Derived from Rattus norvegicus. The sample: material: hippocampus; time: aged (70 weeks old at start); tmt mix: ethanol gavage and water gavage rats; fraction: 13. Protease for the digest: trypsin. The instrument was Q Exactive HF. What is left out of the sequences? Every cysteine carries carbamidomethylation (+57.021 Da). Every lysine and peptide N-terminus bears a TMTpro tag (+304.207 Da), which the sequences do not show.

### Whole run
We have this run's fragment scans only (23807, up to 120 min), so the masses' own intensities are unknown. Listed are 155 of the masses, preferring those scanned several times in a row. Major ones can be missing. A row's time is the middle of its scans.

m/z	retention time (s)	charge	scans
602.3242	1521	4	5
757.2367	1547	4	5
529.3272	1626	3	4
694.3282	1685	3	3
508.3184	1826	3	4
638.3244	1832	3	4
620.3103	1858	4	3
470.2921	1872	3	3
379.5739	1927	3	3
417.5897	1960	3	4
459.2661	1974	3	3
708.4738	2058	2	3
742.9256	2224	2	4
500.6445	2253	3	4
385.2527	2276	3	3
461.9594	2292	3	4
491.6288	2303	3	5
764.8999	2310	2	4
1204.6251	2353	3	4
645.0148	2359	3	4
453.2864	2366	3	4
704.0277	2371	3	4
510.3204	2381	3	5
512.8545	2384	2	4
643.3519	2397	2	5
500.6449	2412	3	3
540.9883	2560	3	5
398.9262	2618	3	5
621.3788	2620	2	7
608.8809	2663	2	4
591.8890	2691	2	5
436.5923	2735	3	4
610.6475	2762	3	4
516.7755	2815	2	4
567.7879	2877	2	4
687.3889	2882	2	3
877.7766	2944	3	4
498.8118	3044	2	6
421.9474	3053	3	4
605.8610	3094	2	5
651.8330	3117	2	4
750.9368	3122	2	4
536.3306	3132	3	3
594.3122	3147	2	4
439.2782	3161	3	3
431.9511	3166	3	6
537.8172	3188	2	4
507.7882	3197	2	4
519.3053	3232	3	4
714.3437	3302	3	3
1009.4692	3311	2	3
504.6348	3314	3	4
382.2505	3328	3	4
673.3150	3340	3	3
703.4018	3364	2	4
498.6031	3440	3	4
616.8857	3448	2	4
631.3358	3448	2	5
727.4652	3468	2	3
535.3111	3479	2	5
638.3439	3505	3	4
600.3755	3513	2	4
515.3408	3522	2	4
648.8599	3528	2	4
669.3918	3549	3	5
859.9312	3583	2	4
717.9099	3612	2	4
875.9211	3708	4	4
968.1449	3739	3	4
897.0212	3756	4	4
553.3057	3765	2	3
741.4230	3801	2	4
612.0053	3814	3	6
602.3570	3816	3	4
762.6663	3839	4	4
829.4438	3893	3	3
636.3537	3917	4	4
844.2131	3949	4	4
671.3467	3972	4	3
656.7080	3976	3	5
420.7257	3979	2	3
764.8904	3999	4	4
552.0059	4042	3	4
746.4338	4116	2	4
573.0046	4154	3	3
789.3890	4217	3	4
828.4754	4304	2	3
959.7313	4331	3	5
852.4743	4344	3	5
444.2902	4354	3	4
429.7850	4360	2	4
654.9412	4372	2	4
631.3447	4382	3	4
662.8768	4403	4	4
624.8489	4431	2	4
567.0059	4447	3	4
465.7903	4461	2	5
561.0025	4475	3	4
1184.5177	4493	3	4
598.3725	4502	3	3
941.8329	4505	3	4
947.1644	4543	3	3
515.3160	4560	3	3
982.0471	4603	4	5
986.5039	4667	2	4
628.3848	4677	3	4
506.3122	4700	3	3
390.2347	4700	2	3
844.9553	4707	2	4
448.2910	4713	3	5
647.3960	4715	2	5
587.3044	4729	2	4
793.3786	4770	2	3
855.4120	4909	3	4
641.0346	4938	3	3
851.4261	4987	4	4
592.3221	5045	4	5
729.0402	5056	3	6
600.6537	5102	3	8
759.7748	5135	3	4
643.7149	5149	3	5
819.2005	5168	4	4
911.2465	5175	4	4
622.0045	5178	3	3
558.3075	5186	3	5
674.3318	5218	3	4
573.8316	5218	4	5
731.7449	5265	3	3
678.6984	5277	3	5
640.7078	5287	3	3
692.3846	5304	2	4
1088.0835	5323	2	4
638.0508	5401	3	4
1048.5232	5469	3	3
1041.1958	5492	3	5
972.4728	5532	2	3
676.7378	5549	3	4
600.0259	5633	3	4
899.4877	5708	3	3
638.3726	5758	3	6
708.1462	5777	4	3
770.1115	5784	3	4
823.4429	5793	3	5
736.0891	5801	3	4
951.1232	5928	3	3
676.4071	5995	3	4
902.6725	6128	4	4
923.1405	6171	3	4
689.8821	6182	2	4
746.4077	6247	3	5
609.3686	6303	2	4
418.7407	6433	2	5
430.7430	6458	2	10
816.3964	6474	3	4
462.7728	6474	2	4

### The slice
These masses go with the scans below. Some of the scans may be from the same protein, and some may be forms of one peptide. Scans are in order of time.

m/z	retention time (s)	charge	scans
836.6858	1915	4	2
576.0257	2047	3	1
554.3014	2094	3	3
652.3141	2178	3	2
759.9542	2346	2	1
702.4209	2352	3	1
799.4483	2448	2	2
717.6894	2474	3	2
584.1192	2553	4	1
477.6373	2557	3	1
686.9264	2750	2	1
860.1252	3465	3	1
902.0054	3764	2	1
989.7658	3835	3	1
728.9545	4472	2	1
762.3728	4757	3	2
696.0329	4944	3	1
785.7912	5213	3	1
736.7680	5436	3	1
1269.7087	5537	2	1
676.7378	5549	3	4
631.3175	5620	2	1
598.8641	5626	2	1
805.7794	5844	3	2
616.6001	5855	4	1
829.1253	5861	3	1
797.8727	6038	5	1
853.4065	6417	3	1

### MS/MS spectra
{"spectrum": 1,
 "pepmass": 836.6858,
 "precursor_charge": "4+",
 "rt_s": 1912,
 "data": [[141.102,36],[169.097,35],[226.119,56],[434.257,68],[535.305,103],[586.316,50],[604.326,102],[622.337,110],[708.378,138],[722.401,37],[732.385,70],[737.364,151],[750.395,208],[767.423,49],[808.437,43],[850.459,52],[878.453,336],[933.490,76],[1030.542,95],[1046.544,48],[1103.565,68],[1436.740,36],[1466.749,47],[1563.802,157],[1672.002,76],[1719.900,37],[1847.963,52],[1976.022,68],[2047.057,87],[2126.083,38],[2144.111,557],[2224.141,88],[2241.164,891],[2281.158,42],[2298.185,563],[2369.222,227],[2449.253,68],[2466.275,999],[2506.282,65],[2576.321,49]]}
Top hit: Q[Deamidated]TSQQPAGPPAQQRPPPQGGPPQPGPGPQR (99%)
Protein: Synapsin-1 (Syn1, P09951)
Ions assigned:
y7	708.378
y9	933.490
y10	1030.542
y15	1466.749
y16	1563.802
y17	1719.900
y18	1847.963
y19	1976.022
y20	2047.057
y21	2144.111
y22	2241.164
y23	2298.185
y24	2369.222
y25	2466.275
b1	434.257
b2	535.305
b3	622.337
b4	750.395
b5	878.453
b7	1046.544
b8	1103.565
y22-NH3	2224.141
y23-NH3	2281.158
y25-NH3	2449.253
b3-H2O	604.326
b4-H2O	732.385
a4	722.401
a5	850.459
internal-PA-CO	141.102
internal-PA	169.097
internal-QP	226.119

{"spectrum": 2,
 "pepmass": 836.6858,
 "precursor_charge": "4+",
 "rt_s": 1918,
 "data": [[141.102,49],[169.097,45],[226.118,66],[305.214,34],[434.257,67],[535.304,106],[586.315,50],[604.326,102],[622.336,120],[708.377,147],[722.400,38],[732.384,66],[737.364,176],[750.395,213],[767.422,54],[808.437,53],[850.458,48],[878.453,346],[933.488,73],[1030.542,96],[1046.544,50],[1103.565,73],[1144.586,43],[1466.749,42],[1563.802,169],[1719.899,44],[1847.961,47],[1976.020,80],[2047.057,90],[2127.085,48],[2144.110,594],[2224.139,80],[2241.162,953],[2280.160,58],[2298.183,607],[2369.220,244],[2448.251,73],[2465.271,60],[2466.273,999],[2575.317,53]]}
The same precursor as scan 1 and at about the same time. The peaks in common include scan 1's y18, y19, y20, y21, y22, y23, y24 and y25.
Top hit: Q[Deamidated]TSQQPAGPPAQQRPPPQGGPPQPGPGPQR (99%)
Protein: Synapsin-1 (Syn1, P09951)
Ions assigned:
y7	708.377
y9	933.488
y10	1030.542
y12	1144.586
y15	1466.749
y16	1563.802
y17	1719.899
y18	1847.961
y19	1976.020
y20	2047.057
y21	2144.110
y22	2241.162
y23	2298.183
y24	2369.220
y25	2466.273
b1	434.257
b2	535.304
b3	622.336
b4	750.395
b5	878.453
b7	1046.544
b8	1103.565
y21-NH3	2127.085
y22-NH3	2224.139
b3-H2O	604.326
b4-H2O	732.384
a4	722.400
a5	850.458
internal-PA-CO	141.102
internal-PA	169.097
internal-QP	226.118
intact tag	305.214

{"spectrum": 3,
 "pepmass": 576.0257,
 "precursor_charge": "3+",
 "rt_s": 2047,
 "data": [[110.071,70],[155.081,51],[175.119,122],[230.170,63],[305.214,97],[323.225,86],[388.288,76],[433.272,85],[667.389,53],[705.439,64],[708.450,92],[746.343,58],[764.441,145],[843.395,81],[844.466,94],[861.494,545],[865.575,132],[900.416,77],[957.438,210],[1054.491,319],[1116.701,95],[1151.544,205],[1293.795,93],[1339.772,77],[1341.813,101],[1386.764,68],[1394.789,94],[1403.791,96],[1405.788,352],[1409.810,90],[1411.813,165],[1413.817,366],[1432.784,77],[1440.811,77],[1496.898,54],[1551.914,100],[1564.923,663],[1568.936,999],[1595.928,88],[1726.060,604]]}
Top hit: QKPPGPAGPIR (99%)
Protein: Synapsin-1 (Syn1, P09951)
Ions assigned:
y1	175.119
y7	667.389
y8	764.441
y9	861.494
y10	1293.795
b1	433.272
b2	865.575
b5	1116.701
b8	1341.813
y9-NH3	844.466
parent	1726.060
intact tag	305.214

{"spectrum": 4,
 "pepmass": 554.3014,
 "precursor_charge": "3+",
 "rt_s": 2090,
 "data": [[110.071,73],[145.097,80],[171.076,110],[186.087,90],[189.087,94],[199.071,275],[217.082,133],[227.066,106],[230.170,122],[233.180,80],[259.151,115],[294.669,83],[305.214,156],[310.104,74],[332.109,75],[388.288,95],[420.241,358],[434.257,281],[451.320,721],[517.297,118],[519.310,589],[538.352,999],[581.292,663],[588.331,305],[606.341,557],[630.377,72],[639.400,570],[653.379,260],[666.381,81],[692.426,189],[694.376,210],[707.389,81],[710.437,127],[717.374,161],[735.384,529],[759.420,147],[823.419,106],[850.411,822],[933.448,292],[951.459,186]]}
Top hit: DVSEDTATSK (99%)
Protein: Similar to RalBP1 associated Eps domain containing protein 2 (RalBP1-interacting protein 2) (Predicted) (Reps2, A6K2P2)
Ions assigned:
y1	451.320
y2	538.352
y3	639.400
y4	710.437
b1	420.241
b2	519.310
b3	606.341
b4	735.384
b5	850.411
b6	951.459
y4-H2O	692.426
b3-H2O	588.331
b4-H2O	717.374
b6-H2O	933.448
a4	707.389
internal-TS-H2O	171.076
internal-TS	189.087
internal-SE-H2O	199.071
internal-SE	217.082
internal-SED	332.109
intact tag	305.214

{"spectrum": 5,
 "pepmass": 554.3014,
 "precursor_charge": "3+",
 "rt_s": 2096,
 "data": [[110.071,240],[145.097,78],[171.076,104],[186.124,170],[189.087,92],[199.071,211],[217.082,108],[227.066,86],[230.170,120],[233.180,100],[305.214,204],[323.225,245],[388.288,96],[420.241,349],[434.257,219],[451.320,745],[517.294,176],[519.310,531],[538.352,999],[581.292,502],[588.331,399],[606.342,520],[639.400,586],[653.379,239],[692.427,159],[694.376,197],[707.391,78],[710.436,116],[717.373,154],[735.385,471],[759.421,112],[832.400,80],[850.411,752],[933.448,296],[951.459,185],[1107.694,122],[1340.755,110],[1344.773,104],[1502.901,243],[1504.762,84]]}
Same precursor as scan 4 and at about the same time. The peaks in common include scan 4's b3, b4, b5, b6, y1, y2, y3 and y4.
Top hit: DVSEDTATSK (99%)
Protein: Similar to RalBP1 associated Eps domain containing protein 2 (RalBP1-interacting protein 2) (Predicted) (Reps2, A6K2P2)
Ions assigned:
y1	451.320
y2	538.352
y3	639.400
y4	710.436
b1	420.241
b2	519.310
b3	606.342
b4	735.385
b5	850.411
b6	951.459
y4-H2O	692.427
b3-H2O	588.331
b4-H2O	717.373
b5-H2O	832.400
b6-H2O	933.448
a4	707.391
internal-TS-H2O	171.076
internal-TS	189.087
internal-SE-H2O	199.071
internal-SE	217.082
intact tag	305.214

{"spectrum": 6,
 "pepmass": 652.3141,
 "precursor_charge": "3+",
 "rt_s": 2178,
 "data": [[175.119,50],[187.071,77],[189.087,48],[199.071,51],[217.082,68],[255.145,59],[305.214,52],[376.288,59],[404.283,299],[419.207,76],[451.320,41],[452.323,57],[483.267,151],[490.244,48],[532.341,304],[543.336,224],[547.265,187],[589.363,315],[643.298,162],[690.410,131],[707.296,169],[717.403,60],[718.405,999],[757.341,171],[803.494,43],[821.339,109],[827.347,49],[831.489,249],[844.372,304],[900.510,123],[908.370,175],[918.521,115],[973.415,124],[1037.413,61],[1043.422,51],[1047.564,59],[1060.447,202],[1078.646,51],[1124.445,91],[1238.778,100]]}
Top hit: VQGELSESNCGAM[Oxidation]PR (99%)
Protein: Contactin-associated protein 1 (Cntnap1, P97846)
Ions assigned:
y1	175.119
y3	419.207
y4	490.244
y5	547.265
y6	707.296
y7	821.339
y8	908.370
y9	1037.413
y10	1124.445
b1	404.283
b2	532.341
b3	589.363
b4	718.405
b5	831.489
b6	918.521
b7	1047.564
y2-NH3	255.145
y5-CH4SO	483.267
y6-CH4SO	643.298
y7-CH4SO	757.341
y8-CH4SO	844.372
y9-CH4SO	973.415
y10-CH4SO	1060.447
b6-H2O	900.510
a1	376.288
a4	690.410
a5	803.494
internal-GE	187.071
internal-SE-CO	189.087
internal-SE-H2O	199.071
internal-SE	217.082
intact tag	305.214

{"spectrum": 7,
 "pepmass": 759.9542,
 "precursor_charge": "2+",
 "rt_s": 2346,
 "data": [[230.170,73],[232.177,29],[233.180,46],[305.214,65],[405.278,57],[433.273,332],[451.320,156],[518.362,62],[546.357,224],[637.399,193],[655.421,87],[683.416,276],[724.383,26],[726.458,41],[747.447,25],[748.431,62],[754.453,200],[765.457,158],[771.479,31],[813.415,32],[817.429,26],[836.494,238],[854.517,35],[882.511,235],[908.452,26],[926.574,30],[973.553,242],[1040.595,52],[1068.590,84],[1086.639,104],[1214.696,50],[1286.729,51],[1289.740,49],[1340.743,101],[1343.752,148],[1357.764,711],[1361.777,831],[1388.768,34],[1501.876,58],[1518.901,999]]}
Top hit: QIHAQWK (99%)
Protein: Glutamate carboxypeptidase 2 (Folh1, P70627)
Ions assigned:
y1	451.320
y2	637.399
y3	765.457
y4	836.494
y5	973.553
y6	1086.639
b1	433.273
b2	546.357
b3	683.416
b4	754.453
b5	882.511
b6	1068.590
y3-H2O	747.447
y3-NH3	748.431
a1	405.278
a2	518.362
a3	655.421
a4	726.458
a5	854.517
a6	1040.595
parent	1518.901
intact tag	305.214

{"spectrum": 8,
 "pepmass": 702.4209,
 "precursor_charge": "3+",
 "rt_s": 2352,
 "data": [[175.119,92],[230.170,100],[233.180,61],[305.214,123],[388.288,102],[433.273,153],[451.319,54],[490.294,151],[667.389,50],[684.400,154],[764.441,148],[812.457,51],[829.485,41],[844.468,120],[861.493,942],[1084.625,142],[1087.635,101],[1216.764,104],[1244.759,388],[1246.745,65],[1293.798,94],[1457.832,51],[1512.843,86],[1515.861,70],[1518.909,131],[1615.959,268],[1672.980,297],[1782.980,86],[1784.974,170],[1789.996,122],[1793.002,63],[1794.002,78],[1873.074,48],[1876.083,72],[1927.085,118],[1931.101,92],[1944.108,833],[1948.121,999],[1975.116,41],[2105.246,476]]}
Against scan 3, the neutral mass is about 379.19 Da heavier. Shared peaks include scan 3's b1, y1, y7, y8, y9 and y10. Moved by the same mass: scan 3's b2 to 1244.759 (b6 here).
Top hit: QGPPQKPPGPAGPIR (99%)
Protein: Synapsin-1 (Syn1, P09951)
Ions assigned:
y1	175.119
y7	667.389
y8	764.441
y9	861.493
y10	1293.798
y12	1518.909
y13	1615.959
y14	1672.980
b1	433.273
b2	490.294
b4	684.400
b5	812.457
b6	1244.759
y9-NH3	844.468
a6	1216.764
parent	2105.246
intact tag	305.214

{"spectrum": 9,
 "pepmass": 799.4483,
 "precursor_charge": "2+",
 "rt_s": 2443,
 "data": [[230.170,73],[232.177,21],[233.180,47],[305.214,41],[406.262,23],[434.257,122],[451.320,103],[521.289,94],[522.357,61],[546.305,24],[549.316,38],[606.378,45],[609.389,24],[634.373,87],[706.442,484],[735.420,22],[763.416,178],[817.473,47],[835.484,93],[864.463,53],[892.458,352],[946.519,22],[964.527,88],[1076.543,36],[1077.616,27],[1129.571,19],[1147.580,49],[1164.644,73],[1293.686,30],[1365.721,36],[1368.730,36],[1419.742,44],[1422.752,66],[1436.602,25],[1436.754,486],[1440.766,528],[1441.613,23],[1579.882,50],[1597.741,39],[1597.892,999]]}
Top hit: ESIEEPSAK (99%)
Protein: U5 small nuclear ribonucleoprotein 200 kDa helicase (Snrnp200, F1LNJ2)
Ions assigned:
y1	451.320
y2	522.357
y3	609.389
y4	706.442
y5	835.484
y6	964.527
y7	1077.616
y8	1164.644
b1	434.257
b2	521.289
b3	634.373
b4	763.416
b5	892.458
b7	1076.543
b8	1147.580
y5-H2O	817.473
y6-H2O	946.519
b8-H2O	1129.571
a1	406.262
a3	606.378
a4	735.420
a5	864.463
parent	1597.892
intact tag	305.214

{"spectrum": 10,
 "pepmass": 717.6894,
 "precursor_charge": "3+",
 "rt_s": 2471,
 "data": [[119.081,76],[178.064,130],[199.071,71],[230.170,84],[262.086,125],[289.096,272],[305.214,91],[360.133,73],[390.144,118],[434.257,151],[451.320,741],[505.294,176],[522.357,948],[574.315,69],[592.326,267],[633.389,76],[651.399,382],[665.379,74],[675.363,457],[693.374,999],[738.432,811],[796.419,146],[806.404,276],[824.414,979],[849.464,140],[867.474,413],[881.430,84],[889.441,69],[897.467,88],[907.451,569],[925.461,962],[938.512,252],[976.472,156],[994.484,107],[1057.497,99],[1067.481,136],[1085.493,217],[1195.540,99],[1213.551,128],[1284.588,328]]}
Top hit: EASTMTCQAESEAK (99%)
Protein: GPRIN family member 3 (Gprin3, A0ABK0LZG4)
Ions assigned:
y1	451.320
y2	522.357
y3	651.399
y4	738.432
y5	867.474
y6	938.512
b1	434.257
b2	505.294
b3	592.326
b4	693.374
b5	824.414
b6	925.461
b7	1085.493
b8	1213.551
b9	1284.588
y3-H2O	633.389
y5-H2O	849.464
b3-H2O	574.315
b4-H2O	675.363
b5-H2O	806.404
b6-H2O	907.451
b7-H2O	1067.481
b8-H2O	1195.540
a4	665.379
a5	796.419
a6	897.467
a7	1057.497
internal-TC	262.086
internal-CQ	289.096
internal-CQA	360.133
internal-TCQ	390.144
intact tag	305.214

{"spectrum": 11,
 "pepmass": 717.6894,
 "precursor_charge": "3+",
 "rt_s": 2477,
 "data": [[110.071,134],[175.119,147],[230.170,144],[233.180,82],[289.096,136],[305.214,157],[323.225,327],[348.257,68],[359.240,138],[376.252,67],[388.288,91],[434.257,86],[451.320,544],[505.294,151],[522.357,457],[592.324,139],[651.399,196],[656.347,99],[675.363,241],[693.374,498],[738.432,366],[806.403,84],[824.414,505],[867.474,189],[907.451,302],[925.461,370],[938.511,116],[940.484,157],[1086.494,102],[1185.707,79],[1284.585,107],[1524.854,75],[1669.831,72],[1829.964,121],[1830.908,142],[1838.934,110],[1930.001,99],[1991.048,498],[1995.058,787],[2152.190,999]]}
The same precursor as scan 10 and at about the same time. The peaks in common include that scan's b6, b9, y1, y2, y3, y4, y5 and y6.
Top hit: EASTMTCQAESEAK (99%)
Protein: GPRIN family member 3 (Gprin3, A0ABK0LZG4)
Ions assigned:
y1	451.320
y2	522.357
y3	651.399
y4	738.432
y5	867.474
y6	938.511
b1	434.257
b2	505.294
b3	592.324
b4	693.374
b5	824.414
b6	925.461
b9	1284.585
b4-H2O	675.363
b5-H2O	806.403
b6-H2O	907.451
internal-CQ	289.096
intact tag	305.214

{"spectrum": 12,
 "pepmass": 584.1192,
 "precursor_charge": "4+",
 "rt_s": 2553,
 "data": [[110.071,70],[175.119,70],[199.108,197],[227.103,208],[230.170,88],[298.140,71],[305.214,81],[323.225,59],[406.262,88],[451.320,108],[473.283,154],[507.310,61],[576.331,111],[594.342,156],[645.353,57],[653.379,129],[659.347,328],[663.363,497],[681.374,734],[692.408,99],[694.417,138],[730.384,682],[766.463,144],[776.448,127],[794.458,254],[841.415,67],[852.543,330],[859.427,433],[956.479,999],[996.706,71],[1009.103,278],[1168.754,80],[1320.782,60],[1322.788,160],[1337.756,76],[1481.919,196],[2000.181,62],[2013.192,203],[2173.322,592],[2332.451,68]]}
Top hit: KDPSSVDIKK (90%)
Protein: Tyrosine-protein phosphatase non-receptor type 1 (Ptpn1, P20417)
Ions assigned:
y1	451.320
y3	996.706
y8	1481.919
b2	852.543
b7	1337.756
intact tag	305.214

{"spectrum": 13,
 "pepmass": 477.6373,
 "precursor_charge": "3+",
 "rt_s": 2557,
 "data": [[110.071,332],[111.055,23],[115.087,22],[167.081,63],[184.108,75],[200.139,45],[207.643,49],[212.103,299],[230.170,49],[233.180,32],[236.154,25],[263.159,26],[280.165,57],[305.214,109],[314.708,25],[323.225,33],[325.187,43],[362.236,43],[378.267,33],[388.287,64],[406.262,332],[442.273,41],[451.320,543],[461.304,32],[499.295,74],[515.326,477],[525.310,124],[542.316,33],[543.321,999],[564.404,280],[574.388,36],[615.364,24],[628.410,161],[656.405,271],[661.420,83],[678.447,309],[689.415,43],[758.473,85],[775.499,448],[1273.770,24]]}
Top hit: THLPNIK (99%)
Protein: F-box and leucine-rich repeat protein 20 (Fbxl20, A0ABK0LPF2)
Ions assigned:
y1	451.320
y2	564.404
y3	678.447
y4	775.499
b1	406.262
b2	543.321
b3	656.405
y3-NH3	661.420
y4-NH3	758.473
b2-H2O	525.310
b2-H2O++	263.159
a1	378.267
a2	515.326
a3	628.410
internal-PN-CO	184.108
internal-PN	212.103
internal-LPN	325.187
imm H	110.071
intact tag	305.214

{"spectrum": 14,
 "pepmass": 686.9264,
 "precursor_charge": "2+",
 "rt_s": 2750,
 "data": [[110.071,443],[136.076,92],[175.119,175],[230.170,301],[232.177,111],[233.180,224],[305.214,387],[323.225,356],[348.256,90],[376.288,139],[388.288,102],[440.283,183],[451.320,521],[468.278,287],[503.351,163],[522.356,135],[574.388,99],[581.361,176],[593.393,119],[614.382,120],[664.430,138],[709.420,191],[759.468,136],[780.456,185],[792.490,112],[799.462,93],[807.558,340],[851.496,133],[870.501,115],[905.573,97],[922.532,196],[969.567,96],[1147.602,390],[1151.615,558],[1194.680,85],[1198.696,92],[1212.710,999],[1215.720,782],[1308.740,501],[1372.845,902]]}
Top hit: VVANAYK (75%)
Protein: Regulation of nuclear pre-mRNA domain containing 2 (Rprd2, A0A0G2JTD1), if the peptide is right
Ions assigned:
y1	451.320
y2	614.382
y4	799.462
y5	870.501
y6	969.567
b2	503.351
b3	574.388
b5	759.468
b6	922.532
a1	376.288
parent	1372.845
imm Y	136.076
intact tag	305.214

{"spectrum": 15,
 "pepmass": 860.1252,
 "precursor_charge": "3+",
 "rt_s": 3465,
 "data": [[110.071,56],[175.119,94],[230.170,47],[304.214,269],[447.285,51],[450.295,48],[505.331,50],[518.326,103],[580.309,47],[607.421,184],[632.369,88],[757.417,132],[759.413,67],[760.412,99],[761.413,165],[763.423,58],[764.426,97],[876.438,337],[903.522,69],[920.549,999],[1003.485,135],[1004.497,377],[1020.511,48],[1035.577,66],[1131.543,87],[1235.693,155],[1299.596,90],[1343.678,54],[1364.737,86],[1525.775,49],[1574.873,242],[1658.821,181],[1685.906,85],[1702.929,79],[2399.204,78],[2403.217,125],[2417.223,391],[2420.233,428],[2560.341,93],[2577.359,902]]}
Top hit: GGVNEDQPLESLDPTDKR (99%)
Protein: GPRIN family member 3 (Gprin3, A0ABK0LZG4)
Ions assigned:
y1	175.119
y2	607.421
y2++	304.214
y5	920.549
y6	1035.577
y8	1235.693
y9	1364.737
y11	1574.873
y12	1702.929
b3	518.326
b4	632.369
b5	761.413
b6	876.438
b7	1004.497
b10	1343.678
b13	1658.821
y5-NH3	903.522
y12-NH3	1685.906
b12-H2O	1525.775
Another precursor seems to contribute: TVHDMDQFGQQQYDIYER (3+), giving b2 505.331, y4 580.309, b4 757.417, b6 1003.485, b7 1131.543, y10 1299.596

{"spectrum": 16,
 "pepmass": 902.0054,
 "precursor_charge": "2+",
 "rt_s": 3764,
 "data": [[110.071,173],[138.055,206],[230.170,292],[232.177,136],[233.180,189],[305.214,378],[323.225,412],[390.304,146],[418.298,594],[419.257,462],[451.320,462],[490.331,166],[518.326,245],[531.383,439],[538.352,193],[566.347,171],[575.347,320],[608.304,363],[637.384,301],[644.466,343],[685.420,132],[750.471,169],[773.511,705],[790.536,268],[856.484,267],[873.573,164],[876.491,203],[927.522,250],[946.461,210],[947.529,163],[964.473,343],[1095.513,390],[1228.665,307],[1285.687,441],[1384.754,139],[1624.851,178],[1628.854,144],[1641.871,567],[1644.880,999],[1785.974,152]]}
Top hit: NVGPGFAGNFSK (99%)
Protein: Glutamate carboxypeptidase 2 (Folh1, P70627)
Ions assigned:
y1	451.320
y2	538.352
y3	685.420
y5	856.484
y6	927.522
y9	1228.665
y10	1285.687
y11	1384.754
b1	419.257
b2	518.326
b3	575.347
b6	876.491
b7	947.529
a2	490.331
intact tag	305.214

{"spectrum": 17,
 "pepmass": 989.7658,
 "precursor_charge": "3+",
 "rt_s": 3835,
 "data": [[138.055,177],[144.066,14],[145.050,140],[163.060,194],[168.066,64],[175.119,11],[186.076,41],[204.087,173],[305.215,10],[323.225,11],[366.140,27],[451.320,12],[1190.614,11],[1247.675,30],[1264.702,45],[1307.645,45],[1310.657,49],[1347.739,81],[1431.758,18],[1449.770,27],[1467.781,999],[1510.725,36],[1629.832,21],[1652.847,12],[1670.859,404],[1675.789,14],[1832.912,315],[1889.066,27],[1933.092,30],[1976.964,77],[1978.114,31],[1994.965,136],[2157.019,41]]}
Top hit: none found

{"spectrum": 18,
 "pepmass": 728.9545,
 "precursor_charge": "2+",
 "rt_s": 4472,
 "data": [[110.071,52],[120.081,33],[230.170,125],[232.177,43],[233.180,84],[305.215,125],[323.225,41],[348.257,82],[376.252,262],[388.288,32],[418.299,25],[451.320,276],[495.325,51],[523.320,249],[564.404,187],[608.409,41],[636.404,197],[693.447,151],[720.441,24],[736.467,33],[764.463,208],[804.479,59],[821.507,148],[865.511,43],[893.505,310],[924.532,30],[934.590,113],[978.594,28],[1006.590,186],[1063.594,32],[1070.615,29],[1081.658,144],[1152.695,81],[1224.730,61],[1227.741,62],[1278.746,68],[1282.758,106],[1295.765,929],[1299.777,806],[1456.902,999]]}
Top hit: AFLQELK (99%)
Protein: Glutamate carboxypeptidase 2 (Folh1, P70627)
Ions assigned:
y1	451.320
y2	564.404
y3	693.447
y4	821.507
y5	934.590
y6	1081.658
b1	376.252
b2	523.320
b3	636.404
b4	764.463
b5	893.505
b6	1006.590
y4-NH3	804.479
a1	348.257
a2	495.325
a3	608.409
a4	736.467
a5	865.511
a6	978.594
parent-NH3++	720.441
parent	1456.902
imm F	120.081
intact tag	305.215

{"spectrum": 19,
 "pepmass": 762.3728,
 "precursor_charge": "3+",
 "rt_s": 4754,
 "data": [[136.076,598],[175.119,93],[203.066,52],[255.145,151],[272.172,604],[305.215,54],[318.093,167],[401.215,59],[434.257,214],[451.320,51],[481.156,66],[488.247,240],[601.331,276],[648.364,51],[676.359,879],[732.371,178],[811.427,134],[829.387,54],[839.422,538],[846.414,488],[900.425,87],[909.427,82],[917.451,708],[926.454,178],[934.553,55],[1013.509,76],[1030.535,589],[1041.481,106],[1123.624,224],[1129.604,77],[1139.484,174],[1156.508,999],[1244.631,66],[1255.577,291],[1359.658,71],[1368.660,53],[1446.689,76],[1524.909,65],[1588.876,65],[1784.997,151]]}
Top hit: EQNYSDDVLANMISEPR (99%)
Protein: Amyloid-beta precursor protein (App, P08592)
Ions assigned:
y1	175.119
y2	272.172
y3	401.215
y4	488.247
y5	601.331
y6	732.371
y7	846.414
y8	917.451
y9	1030.535
y10	1129.604
y11	1244.631
y12	1359.658
y13	1446.689
b1	434.257
b3	676.359
b4	839.422
b5	926.454
b6	1041.481
b7	1156.508
b8	1255.577
b9	1368.660
y2-NH3	255.145
y7-NH3	829.387
y8-NH3	900.425
y9-NH3	1013.509
b5-NH3	909.427
b7-NH3	1139.484
a3	648.364
a4	811.427
internal-SD	203.066
internal-SDD	318.093
internal-YSDD	481.156
imm Y	136.076
intact tag	305.215

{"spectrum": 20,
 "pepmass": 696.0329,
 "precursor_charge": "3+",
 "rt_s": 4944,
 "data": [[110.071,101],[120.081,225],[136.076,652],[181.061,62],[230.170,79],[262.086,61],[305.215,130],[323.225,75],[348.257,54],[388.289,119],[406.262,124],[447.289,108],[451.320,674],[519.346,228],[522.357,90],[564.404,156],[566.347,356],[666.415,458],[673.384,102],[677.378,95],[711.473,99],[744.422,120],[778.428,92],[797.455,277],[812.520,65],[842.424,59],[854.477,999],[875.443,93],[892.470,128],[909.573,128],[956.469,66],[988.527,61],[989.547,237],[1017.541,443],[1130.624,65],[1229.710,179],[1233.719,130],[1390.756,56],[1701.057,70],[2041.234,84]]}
Top hit: TIFMGYLNM[Oxidation]EDK (99%)
Protein: Long-chain-fatty-acid--CoA ligase ACSBG1 (Acsbg1, Q924N5)
Ions assigned:
y1	451.320
y2	566.347
y4	842.424
y5	956.469
b1	406.262
b2	519.346
b3	666.415
b4	797.455
b5	854.477
b6	1017.541
b7	1130.624
y3-H2O	677.378
y4-CH4SO	778.428
y5-CH4SO	892.470
a6	989.547
internal-NM[Oxidation]	262.086
imm F	120.081
imm Y	136.076
intact tag	305.215

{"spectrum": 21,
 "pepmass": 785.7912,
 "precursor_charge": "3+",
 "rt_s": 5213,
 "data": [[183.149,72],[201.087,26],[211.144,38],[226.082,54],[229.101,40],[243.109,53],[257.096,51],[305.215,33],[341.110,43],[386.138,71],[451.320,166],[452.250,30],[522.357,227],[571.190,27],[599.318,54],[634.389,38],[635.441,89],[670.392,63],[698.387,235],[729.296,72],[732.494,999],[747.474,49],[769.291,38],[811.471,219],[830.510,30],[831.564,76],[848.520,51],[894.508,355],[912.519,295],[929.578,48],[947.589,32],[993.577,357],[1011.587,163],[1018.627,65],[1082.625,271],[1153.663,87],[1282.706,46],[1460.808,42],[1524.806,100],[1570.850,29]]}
Top hit: M[Oxidation]FVLTVAAENQVPLAK (99%)
Protein: Cadherin-2 (Cdh2, Q9Z1Y3)
Ions assigned:
y1	451.320
y2	522.357
y3	635.441
y4	732.494
y5	831.564
b1	452.250
b2	599.318
b3	698.387
b4	811.471
b5	912.519
b6	1011.587
b7	1082.625
b8	1153.663
b9	1282.706
b11	1524.806
b3-CH4SO	634.389
b4-CH4SO	747.474
b5-CH4SO	848.520
b5-H2O	894.508
b6-CH4SO	947.589
b6-H2O	993.577
b7-CH4SO	1018.627
b11-CH4SO	1460.808
a3	670.392
internal-PL-CO	183.149
internal-AE	201.087
internal-PL	211.144
internal-NQ	243.109
intact tag	305.215

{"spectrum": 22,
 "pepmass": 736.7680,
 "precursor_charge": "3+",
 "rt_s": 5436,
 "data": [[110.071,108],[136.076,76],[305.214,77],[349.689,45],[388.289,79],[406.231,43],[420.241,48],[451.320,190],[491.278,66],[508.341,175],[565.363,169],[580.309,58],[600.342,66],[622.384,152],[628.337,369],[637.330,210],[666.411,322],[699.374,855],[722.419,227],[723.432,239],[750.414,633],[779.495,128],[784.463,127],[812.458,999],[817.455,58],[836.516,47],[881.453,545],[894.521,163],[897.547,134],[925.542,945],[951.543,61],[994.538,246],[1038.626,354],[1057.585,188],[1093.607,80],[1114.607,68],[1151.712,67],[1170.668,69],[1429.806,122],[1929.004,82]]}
Top hit: DAHALLLLYDITNK (99%)
Protein: Ras-related protein Rab-26 (Rab26, P51156)
Ions assigned:
y1	451.320
y2	565.363
y3	666.411
y4	779.495
y5	894.521
y6	1057.585
y7	1170.668
b1	420.241
b2	491.278
b3	628.337
b4	699.374
b5	812.458
b6	925.542
b7	1038.626
b8	1151.712
b10	1429.806
a3	600.342
a5	784.463
a6	897.547
imm H	110.071
imm Y	136.076
intact tag	305.214

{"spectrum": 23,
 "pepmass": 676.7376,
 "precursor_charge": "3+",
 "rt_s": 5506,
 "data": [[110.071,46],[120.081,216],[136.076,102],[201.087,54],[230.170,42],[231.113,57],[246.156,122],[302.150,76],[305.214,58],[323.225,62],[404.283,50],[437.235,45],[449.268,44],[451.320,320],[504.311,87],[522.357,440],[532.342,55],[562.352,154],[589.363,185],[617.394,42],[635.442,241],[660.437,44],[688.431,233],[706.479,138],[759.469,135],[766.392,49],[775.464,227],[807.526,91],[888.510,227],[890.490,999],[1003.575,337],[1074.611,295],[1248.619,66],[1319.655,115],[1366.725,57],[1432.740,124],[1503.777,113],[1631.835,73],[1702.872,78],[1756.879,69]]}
Top hit: SGLNVDLAFTAIAK (99%)
Protein: Ras-related protein Rab-26 (Rab26, P51156)
Ions assigned:
y1	451.320
y2	522.357
y3	635.442
y4	706.479
y5	807.526
b2	449.268
b3	562.352
b5	775.464
b6	890.490
b7	1003.575
b8	1074.611
y7-H2O++	504.311
imm F	120.081
intact tag	305.214

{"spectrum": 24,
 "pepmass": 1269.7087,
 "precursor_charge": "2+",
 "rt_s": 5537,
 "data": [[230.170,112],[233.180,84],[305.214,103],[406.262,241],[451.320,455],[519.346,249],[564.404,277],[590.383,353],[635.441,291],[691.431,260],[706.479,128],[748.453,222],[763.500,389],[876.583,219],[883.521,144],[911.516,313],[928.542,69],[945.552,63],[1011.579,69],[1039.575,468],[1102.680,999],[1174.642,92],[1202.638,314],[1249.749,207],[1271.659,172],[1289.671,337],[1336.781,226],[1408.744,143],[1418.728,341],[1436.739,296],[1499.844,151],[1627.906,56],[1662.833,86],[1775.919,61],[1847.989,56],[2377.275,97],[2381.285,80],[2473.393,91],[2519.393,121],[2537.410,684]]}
Top hit: TLATGYQYSFPELGAALK (99%)
Protein: Short chain dehydrogenase/reductase family 39U, member 1 (Sdr39u1, A0A8I6AMY4)
Ions assigned:
y1	451.320
y2	564.404
y3	635.441
y4	706.479
y5	763.500
y6	876.583
y8	1102.680
y9	1249.749
y10	1336.781
y11	1499.844
y12	1627.906
y14	1847.989
b1	406.262
b2	519.346
b3	590.383
b4	691.431
b5	748.453
b6	911.516
b7	1039.575
b8	1202.638
b9	1289.671
b10	1436.739
b12	1662.833
b13	1775.919
b9-H2O	1271.659
b10-H2O	1418.728
a6	883.521
a7	1011.579
a8	1174.642
a10	1408.744
intact tag	305.214

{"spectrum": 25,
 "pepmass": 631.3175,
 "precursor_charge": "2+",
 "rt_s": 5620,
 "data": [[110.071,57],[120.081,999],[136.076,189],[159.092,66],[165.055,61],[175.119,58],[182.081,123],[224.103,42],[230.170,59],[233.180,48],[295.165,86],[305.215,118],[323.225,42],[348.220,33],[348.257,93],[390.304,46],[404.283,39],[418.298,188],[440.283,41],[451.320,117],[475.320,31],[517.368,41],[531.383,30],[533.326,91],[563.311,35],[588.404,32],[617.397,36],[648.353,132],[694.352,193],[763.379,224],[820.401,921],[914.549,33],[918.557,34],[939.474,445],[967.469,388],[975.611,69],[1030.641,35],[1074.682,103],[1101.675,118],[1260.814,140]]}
Top hit: LDDDGFLY (99%)
Protein: Long-chain-fatty-acid--CoA ligase ACSBG1 (Acsbg1, Q924N5)
Ions assigned:
y1	182.081
y2	295.165
b1	418.298
b2	533.326
b3	648.353
b4	763.379
b5	820.401
b6	967.469
a1	390.304
a6	939.474
imm F	120.081
imm Y	136.076
intact tag	305.215

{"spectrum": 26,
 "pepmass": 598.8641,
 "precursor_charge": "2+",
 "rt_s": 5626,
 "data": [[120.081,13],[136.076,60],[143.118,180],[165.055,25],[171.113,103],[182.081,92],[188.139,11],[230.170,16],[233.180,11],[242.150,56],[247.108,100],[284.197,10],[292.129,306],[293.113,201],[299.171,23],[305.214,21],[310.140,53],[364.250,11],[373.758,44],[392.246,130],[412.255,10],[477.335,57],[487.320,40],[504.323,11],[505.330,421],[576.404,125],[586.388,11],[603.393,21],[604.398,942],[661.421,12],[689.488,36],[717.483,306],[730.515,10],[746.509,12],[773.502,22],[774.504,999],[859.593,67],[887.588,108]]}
Top hit: SLVIGLQY (99%)
Protein: Synapsin-1 (Syn1, P09951) (or a close relative)
Ions assigned:
y1	182.081
y2	310.140
b1	392.246
b2	505.330
b3	604.398
b4	717.483
b5	774.504
b6	887.588
y2-H2O	292.129
y2-NH3	293.113
b2-H2O	487.320
b3-H2O	586.388
a1	364.250
a2	477.335
a3	576.404
a4	689.488
a5	746.509
a6	859.593
internal-IG-CO	143.118
internal-IG	171.113
internal-LQ	242.150
internal-IGL	284.197
internal-GLQ	299.171
internal-IGLQ	412.255
imm Y	136.076
intact tag	305.214

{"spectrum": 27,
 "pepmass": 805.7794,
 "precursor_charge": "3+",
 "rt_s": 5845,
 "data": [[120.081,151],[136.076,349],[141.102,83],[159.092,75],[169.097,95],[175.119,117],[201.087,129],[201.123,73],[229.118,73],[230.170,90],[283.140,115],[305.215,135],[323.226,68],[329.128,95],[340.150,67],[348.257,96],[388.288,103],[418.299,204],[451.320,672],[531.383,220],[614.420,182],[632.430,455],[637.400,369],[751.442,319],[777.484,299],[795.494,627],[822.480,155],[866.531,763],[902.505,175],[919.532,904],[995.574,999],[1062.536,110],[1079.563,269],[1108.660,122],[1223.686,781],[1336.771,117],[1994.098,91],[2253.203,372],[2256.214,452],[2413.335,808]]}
Top hit: LLTYAEIDICPANWK (99%)
Protein: Cyclin Y (Ccny, A0A8I5ZU57)
Ions assigned:
y1	451.320
y2	637.400
y3	751.442
y4	822.480
y5	919.532
y6	1079.563
b1	418.299
b2	531.383
b3	632.430
b4	795.494
b5	866.531
b6	995.574
b7	1108.660
b8	1223.686
b9	1336.771
y5-NH3	902.505
y6-NH3	1062.536
b3-H2O	614.420
b4-H2O	777.484
internal-PA-CO	141.102
internal-PA	169.097
internal-AE	201.087
internal-ID-CO	201.123
internal-ID	229.118
internal-PAN	283.140
internal-CPA	329.128
imm Y	136.076
imm W	159.092
intact tag	305.215

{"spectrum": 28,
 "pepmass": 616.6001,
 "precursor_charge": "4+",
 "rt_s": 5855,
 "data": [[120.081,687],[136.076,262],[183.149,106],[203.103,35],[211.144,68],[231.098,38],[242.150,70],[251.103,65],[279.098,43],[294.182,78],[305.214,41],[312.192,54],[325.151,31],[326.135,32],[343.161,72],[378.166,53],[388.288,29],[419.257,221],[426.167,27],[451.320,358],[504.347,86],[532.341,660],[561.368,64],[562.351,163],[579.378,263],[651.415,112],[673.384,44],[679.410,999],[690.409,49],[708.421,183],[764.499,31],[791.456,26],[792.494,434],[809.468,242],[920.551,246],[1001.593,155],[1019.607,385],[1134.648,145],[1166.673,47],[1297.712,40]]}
Top hit: NLFIQVDYFPLTEQK (99%)
Protein: Contactin-associated protein 1 (Cntnap1, P97846)
Ions assigned:
y1	451.320
y2	579.378
y3	708.421
y4	809.468
y7	1166.673
b1	419.257
b2	532.341
b3	679.410
b4	792.494
b5	920.551
b7	1134.648
b8	1297.712
y2-H2O	561.368
y2-NH3	562.351
y3-H2O	690.409
y4-H2O	791.456
a2	504.347
a3	651.415
a4	764.499
internal-PL-CO	183.149
internal-TE-CO	203.103
internal-PL	211.144
internal-TE	231.098
internal-IQ	242.150
internal-DY-CO	251.103
internal-DY	279.098
internal-PLT-H2O	294.182
internal-PLT	312.192
internal-QVD	343.161
internal-VDY	378.166
internal-DYF	426.167
imm F	120.081
imm Y	136.076
intact tag	305.214

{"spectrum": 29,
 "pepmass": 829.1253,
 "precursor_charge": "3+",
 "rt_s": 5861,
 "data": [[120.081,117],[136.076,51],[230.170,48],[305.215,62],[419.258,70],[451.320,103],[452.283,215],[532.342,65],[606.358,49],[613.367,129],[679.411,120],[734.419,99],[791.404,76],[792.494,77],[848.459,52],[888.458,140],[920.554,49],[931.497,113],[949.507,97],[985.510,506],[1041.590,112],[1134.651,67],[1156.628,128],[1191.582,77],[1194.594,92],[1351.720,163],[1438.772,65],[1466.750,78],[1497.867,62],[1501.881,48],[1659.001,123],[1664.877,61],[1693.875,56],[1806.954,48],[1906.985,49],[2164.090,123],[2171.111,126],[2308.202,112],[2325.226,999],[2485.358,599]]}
Top hit: no confident match

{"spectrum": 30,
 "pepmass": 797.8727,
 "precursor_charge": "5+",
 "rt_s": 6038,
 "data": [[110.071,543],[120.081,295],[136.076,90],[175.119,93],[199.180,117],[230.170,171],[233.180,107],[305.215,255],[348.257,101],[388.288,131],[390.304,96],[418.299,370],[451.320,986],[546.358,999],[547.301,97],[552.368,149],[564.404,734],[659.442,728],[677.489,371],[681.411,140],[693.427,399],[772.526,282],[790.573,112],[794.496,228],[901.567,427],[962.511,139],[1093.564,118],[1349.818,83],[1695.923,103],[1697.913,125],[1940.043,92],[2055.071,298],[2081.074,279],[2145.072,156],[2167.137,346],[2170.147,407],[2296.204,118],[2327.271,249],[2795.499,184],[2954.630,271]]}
Top hit: no confident match

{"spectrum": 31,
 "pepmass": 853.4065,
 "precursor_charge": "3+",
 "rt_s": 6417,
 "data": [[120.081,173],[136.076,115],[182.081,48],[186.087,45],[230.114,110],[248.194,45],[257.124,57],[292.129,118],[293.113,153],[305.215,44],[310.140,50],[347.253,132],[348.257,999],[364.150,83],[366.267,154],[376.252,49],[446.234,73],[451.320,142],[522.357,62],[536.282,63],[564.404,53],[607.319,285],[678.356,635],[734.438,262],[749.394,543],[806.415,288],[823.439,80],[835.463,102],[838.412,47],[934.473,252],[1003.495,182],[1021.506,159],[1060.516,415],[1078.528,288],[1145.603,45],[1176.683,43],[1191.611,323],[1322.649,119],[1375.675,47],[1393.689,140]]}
Top hit: ACAAAGQSGLMALYEAMFTQY (99%)
Protein: Delta-1-pyrroline-5-carboxylate synthase (Aldh18a1, A0A8I6AAN3)
Ions assigned:
y1	182.081
y2	310.140
b1	376.252
b2	536.282
b3	607.319
b4	678.356
b5	749.394
b6	806.415
b7	934.473
b8	1021.506
b9	1078.528
b10	1191.611
b11	1322.649
b12	1393.689
y2-H2O	292.129
y2-NH3	293.113
b8-H2O	1003.495
b9-H2O	1060.516
b12-H2O	1375.675
a1	348.257
internal-GQ	186.087
internal-TQ	230.114
internal-AGQ	257.124
internal-YEA	364.150
imm F	120.081
imm Y	136.076
intact tag	305.215

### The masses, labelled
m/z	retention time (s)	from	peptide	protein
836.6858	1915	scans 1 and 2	Q[Deamidated]TSQQPAGPPAQQRPPPQGGPPQPGPGPQR	Syn1
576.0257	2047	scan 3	QKPPGPAGPIR	Syn1
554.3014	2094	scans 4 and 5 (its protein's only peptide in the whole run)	DVSEDTATSK	Reps2 (rests on one peptide)
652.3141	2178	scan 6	VQGELSESNCGAM[Oxidation]PR	Cntnap1
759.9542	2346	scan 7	QIHAQWK	Folh1
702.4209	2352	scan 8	QGPPQKPPGPAGPIR	Syn1
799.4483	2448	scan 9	ESIEEPSAK	Snrnp200
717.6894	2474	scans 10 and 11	EASTMTCQAESEAK	Gprin3
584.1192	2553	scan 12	KDPSSVDIKK	Ptpn1
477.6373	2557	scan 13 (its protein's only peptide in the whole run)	THLPNIK	Fbxl20 (rests on one peptide)
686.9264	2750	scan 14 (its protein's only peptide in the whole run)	VVANAYK (uncertain)	Rprd2, if the peptide is right (rests on one peptide)
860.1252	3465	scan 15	GGVNEDQPLESLDPTDKR	Gprin3
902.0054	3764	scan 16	NVGPGFAGNFSK	Folh1
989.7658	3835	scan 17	unknown	-
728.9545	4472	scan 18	AFLQELK	Folh1
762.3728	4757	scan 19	EQNYSDDVLANMISEPR	App
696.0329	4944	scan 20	TIFMGYLNM[Oxidation]EDK	Acsbg1
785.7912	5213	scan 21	M[Oxidation]FVLTVAAENQVPLAK	Cdh2
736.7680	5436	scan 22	DAHALLLLYDITNK	Rab26
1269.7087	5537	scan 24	TLATGYQYSFPELGAALK	Sdr39u1
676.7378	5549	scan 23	SGLNVDLAFTAIAK	Rab26
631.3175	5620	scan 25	LDDDGFLY	Acsbg1
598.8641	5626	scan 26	SLVIGLQY	Syn1 (or a close relative)
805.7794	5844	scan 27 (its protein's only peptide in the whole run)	LLTYAEIDICPANWK	Ccny (rests on one peptide)
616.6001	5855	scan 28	NLFIQVDYFPLTEQK	Cntnap1
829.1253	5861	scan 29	unknown	-
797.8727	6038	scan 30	unknown	-
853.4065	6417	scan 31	ACAAAGQSGLMALYEAMFTQY	Aldh18a1

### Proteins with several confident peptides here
- Scans 1, 2, 3, 8 and 26: 4 peptides of Synapsin-1 (Syn1, P09951). These scans cover residues 200-207, 445-474 and 586-600 of its 704 residues. 1 of the peptides could also come from a close relative.
- Scans 6 and 28: 2 peptides of Contactin-associated protein 1 (Cntnap1, P97846). These scans cover residues 1155-1169 and 1242-1256 of its 1381 residues.
- Scans 7, 16 and 18: 3 peptides of Glutamate carboxypeptidase 2 (Folh1, P70627). These scans cover residues 62-68, 97-103 and 330-341 of its 752 residues.
- Scans 10, 11 and 15: 2 peptides of GPRIN family member 3 (Gprin3, A0ABK0LZG4). These scans cover residues 342-355 and 559-576 of its 812 residues.
- Scans 20 and 25: 2 peptides of Long-chain-fatty-acid--CoA ligase ACSBG1 (Acsbg1, Q924N5). These scans cover residues 521-532 and 551-558 of its 721 residues.
- Scans 22 and 23: 2 peptides of Ras-related protein Rab-26 (Rab26, P51156). These scans cover residues 137-150 and 211-224 of its 257 residues.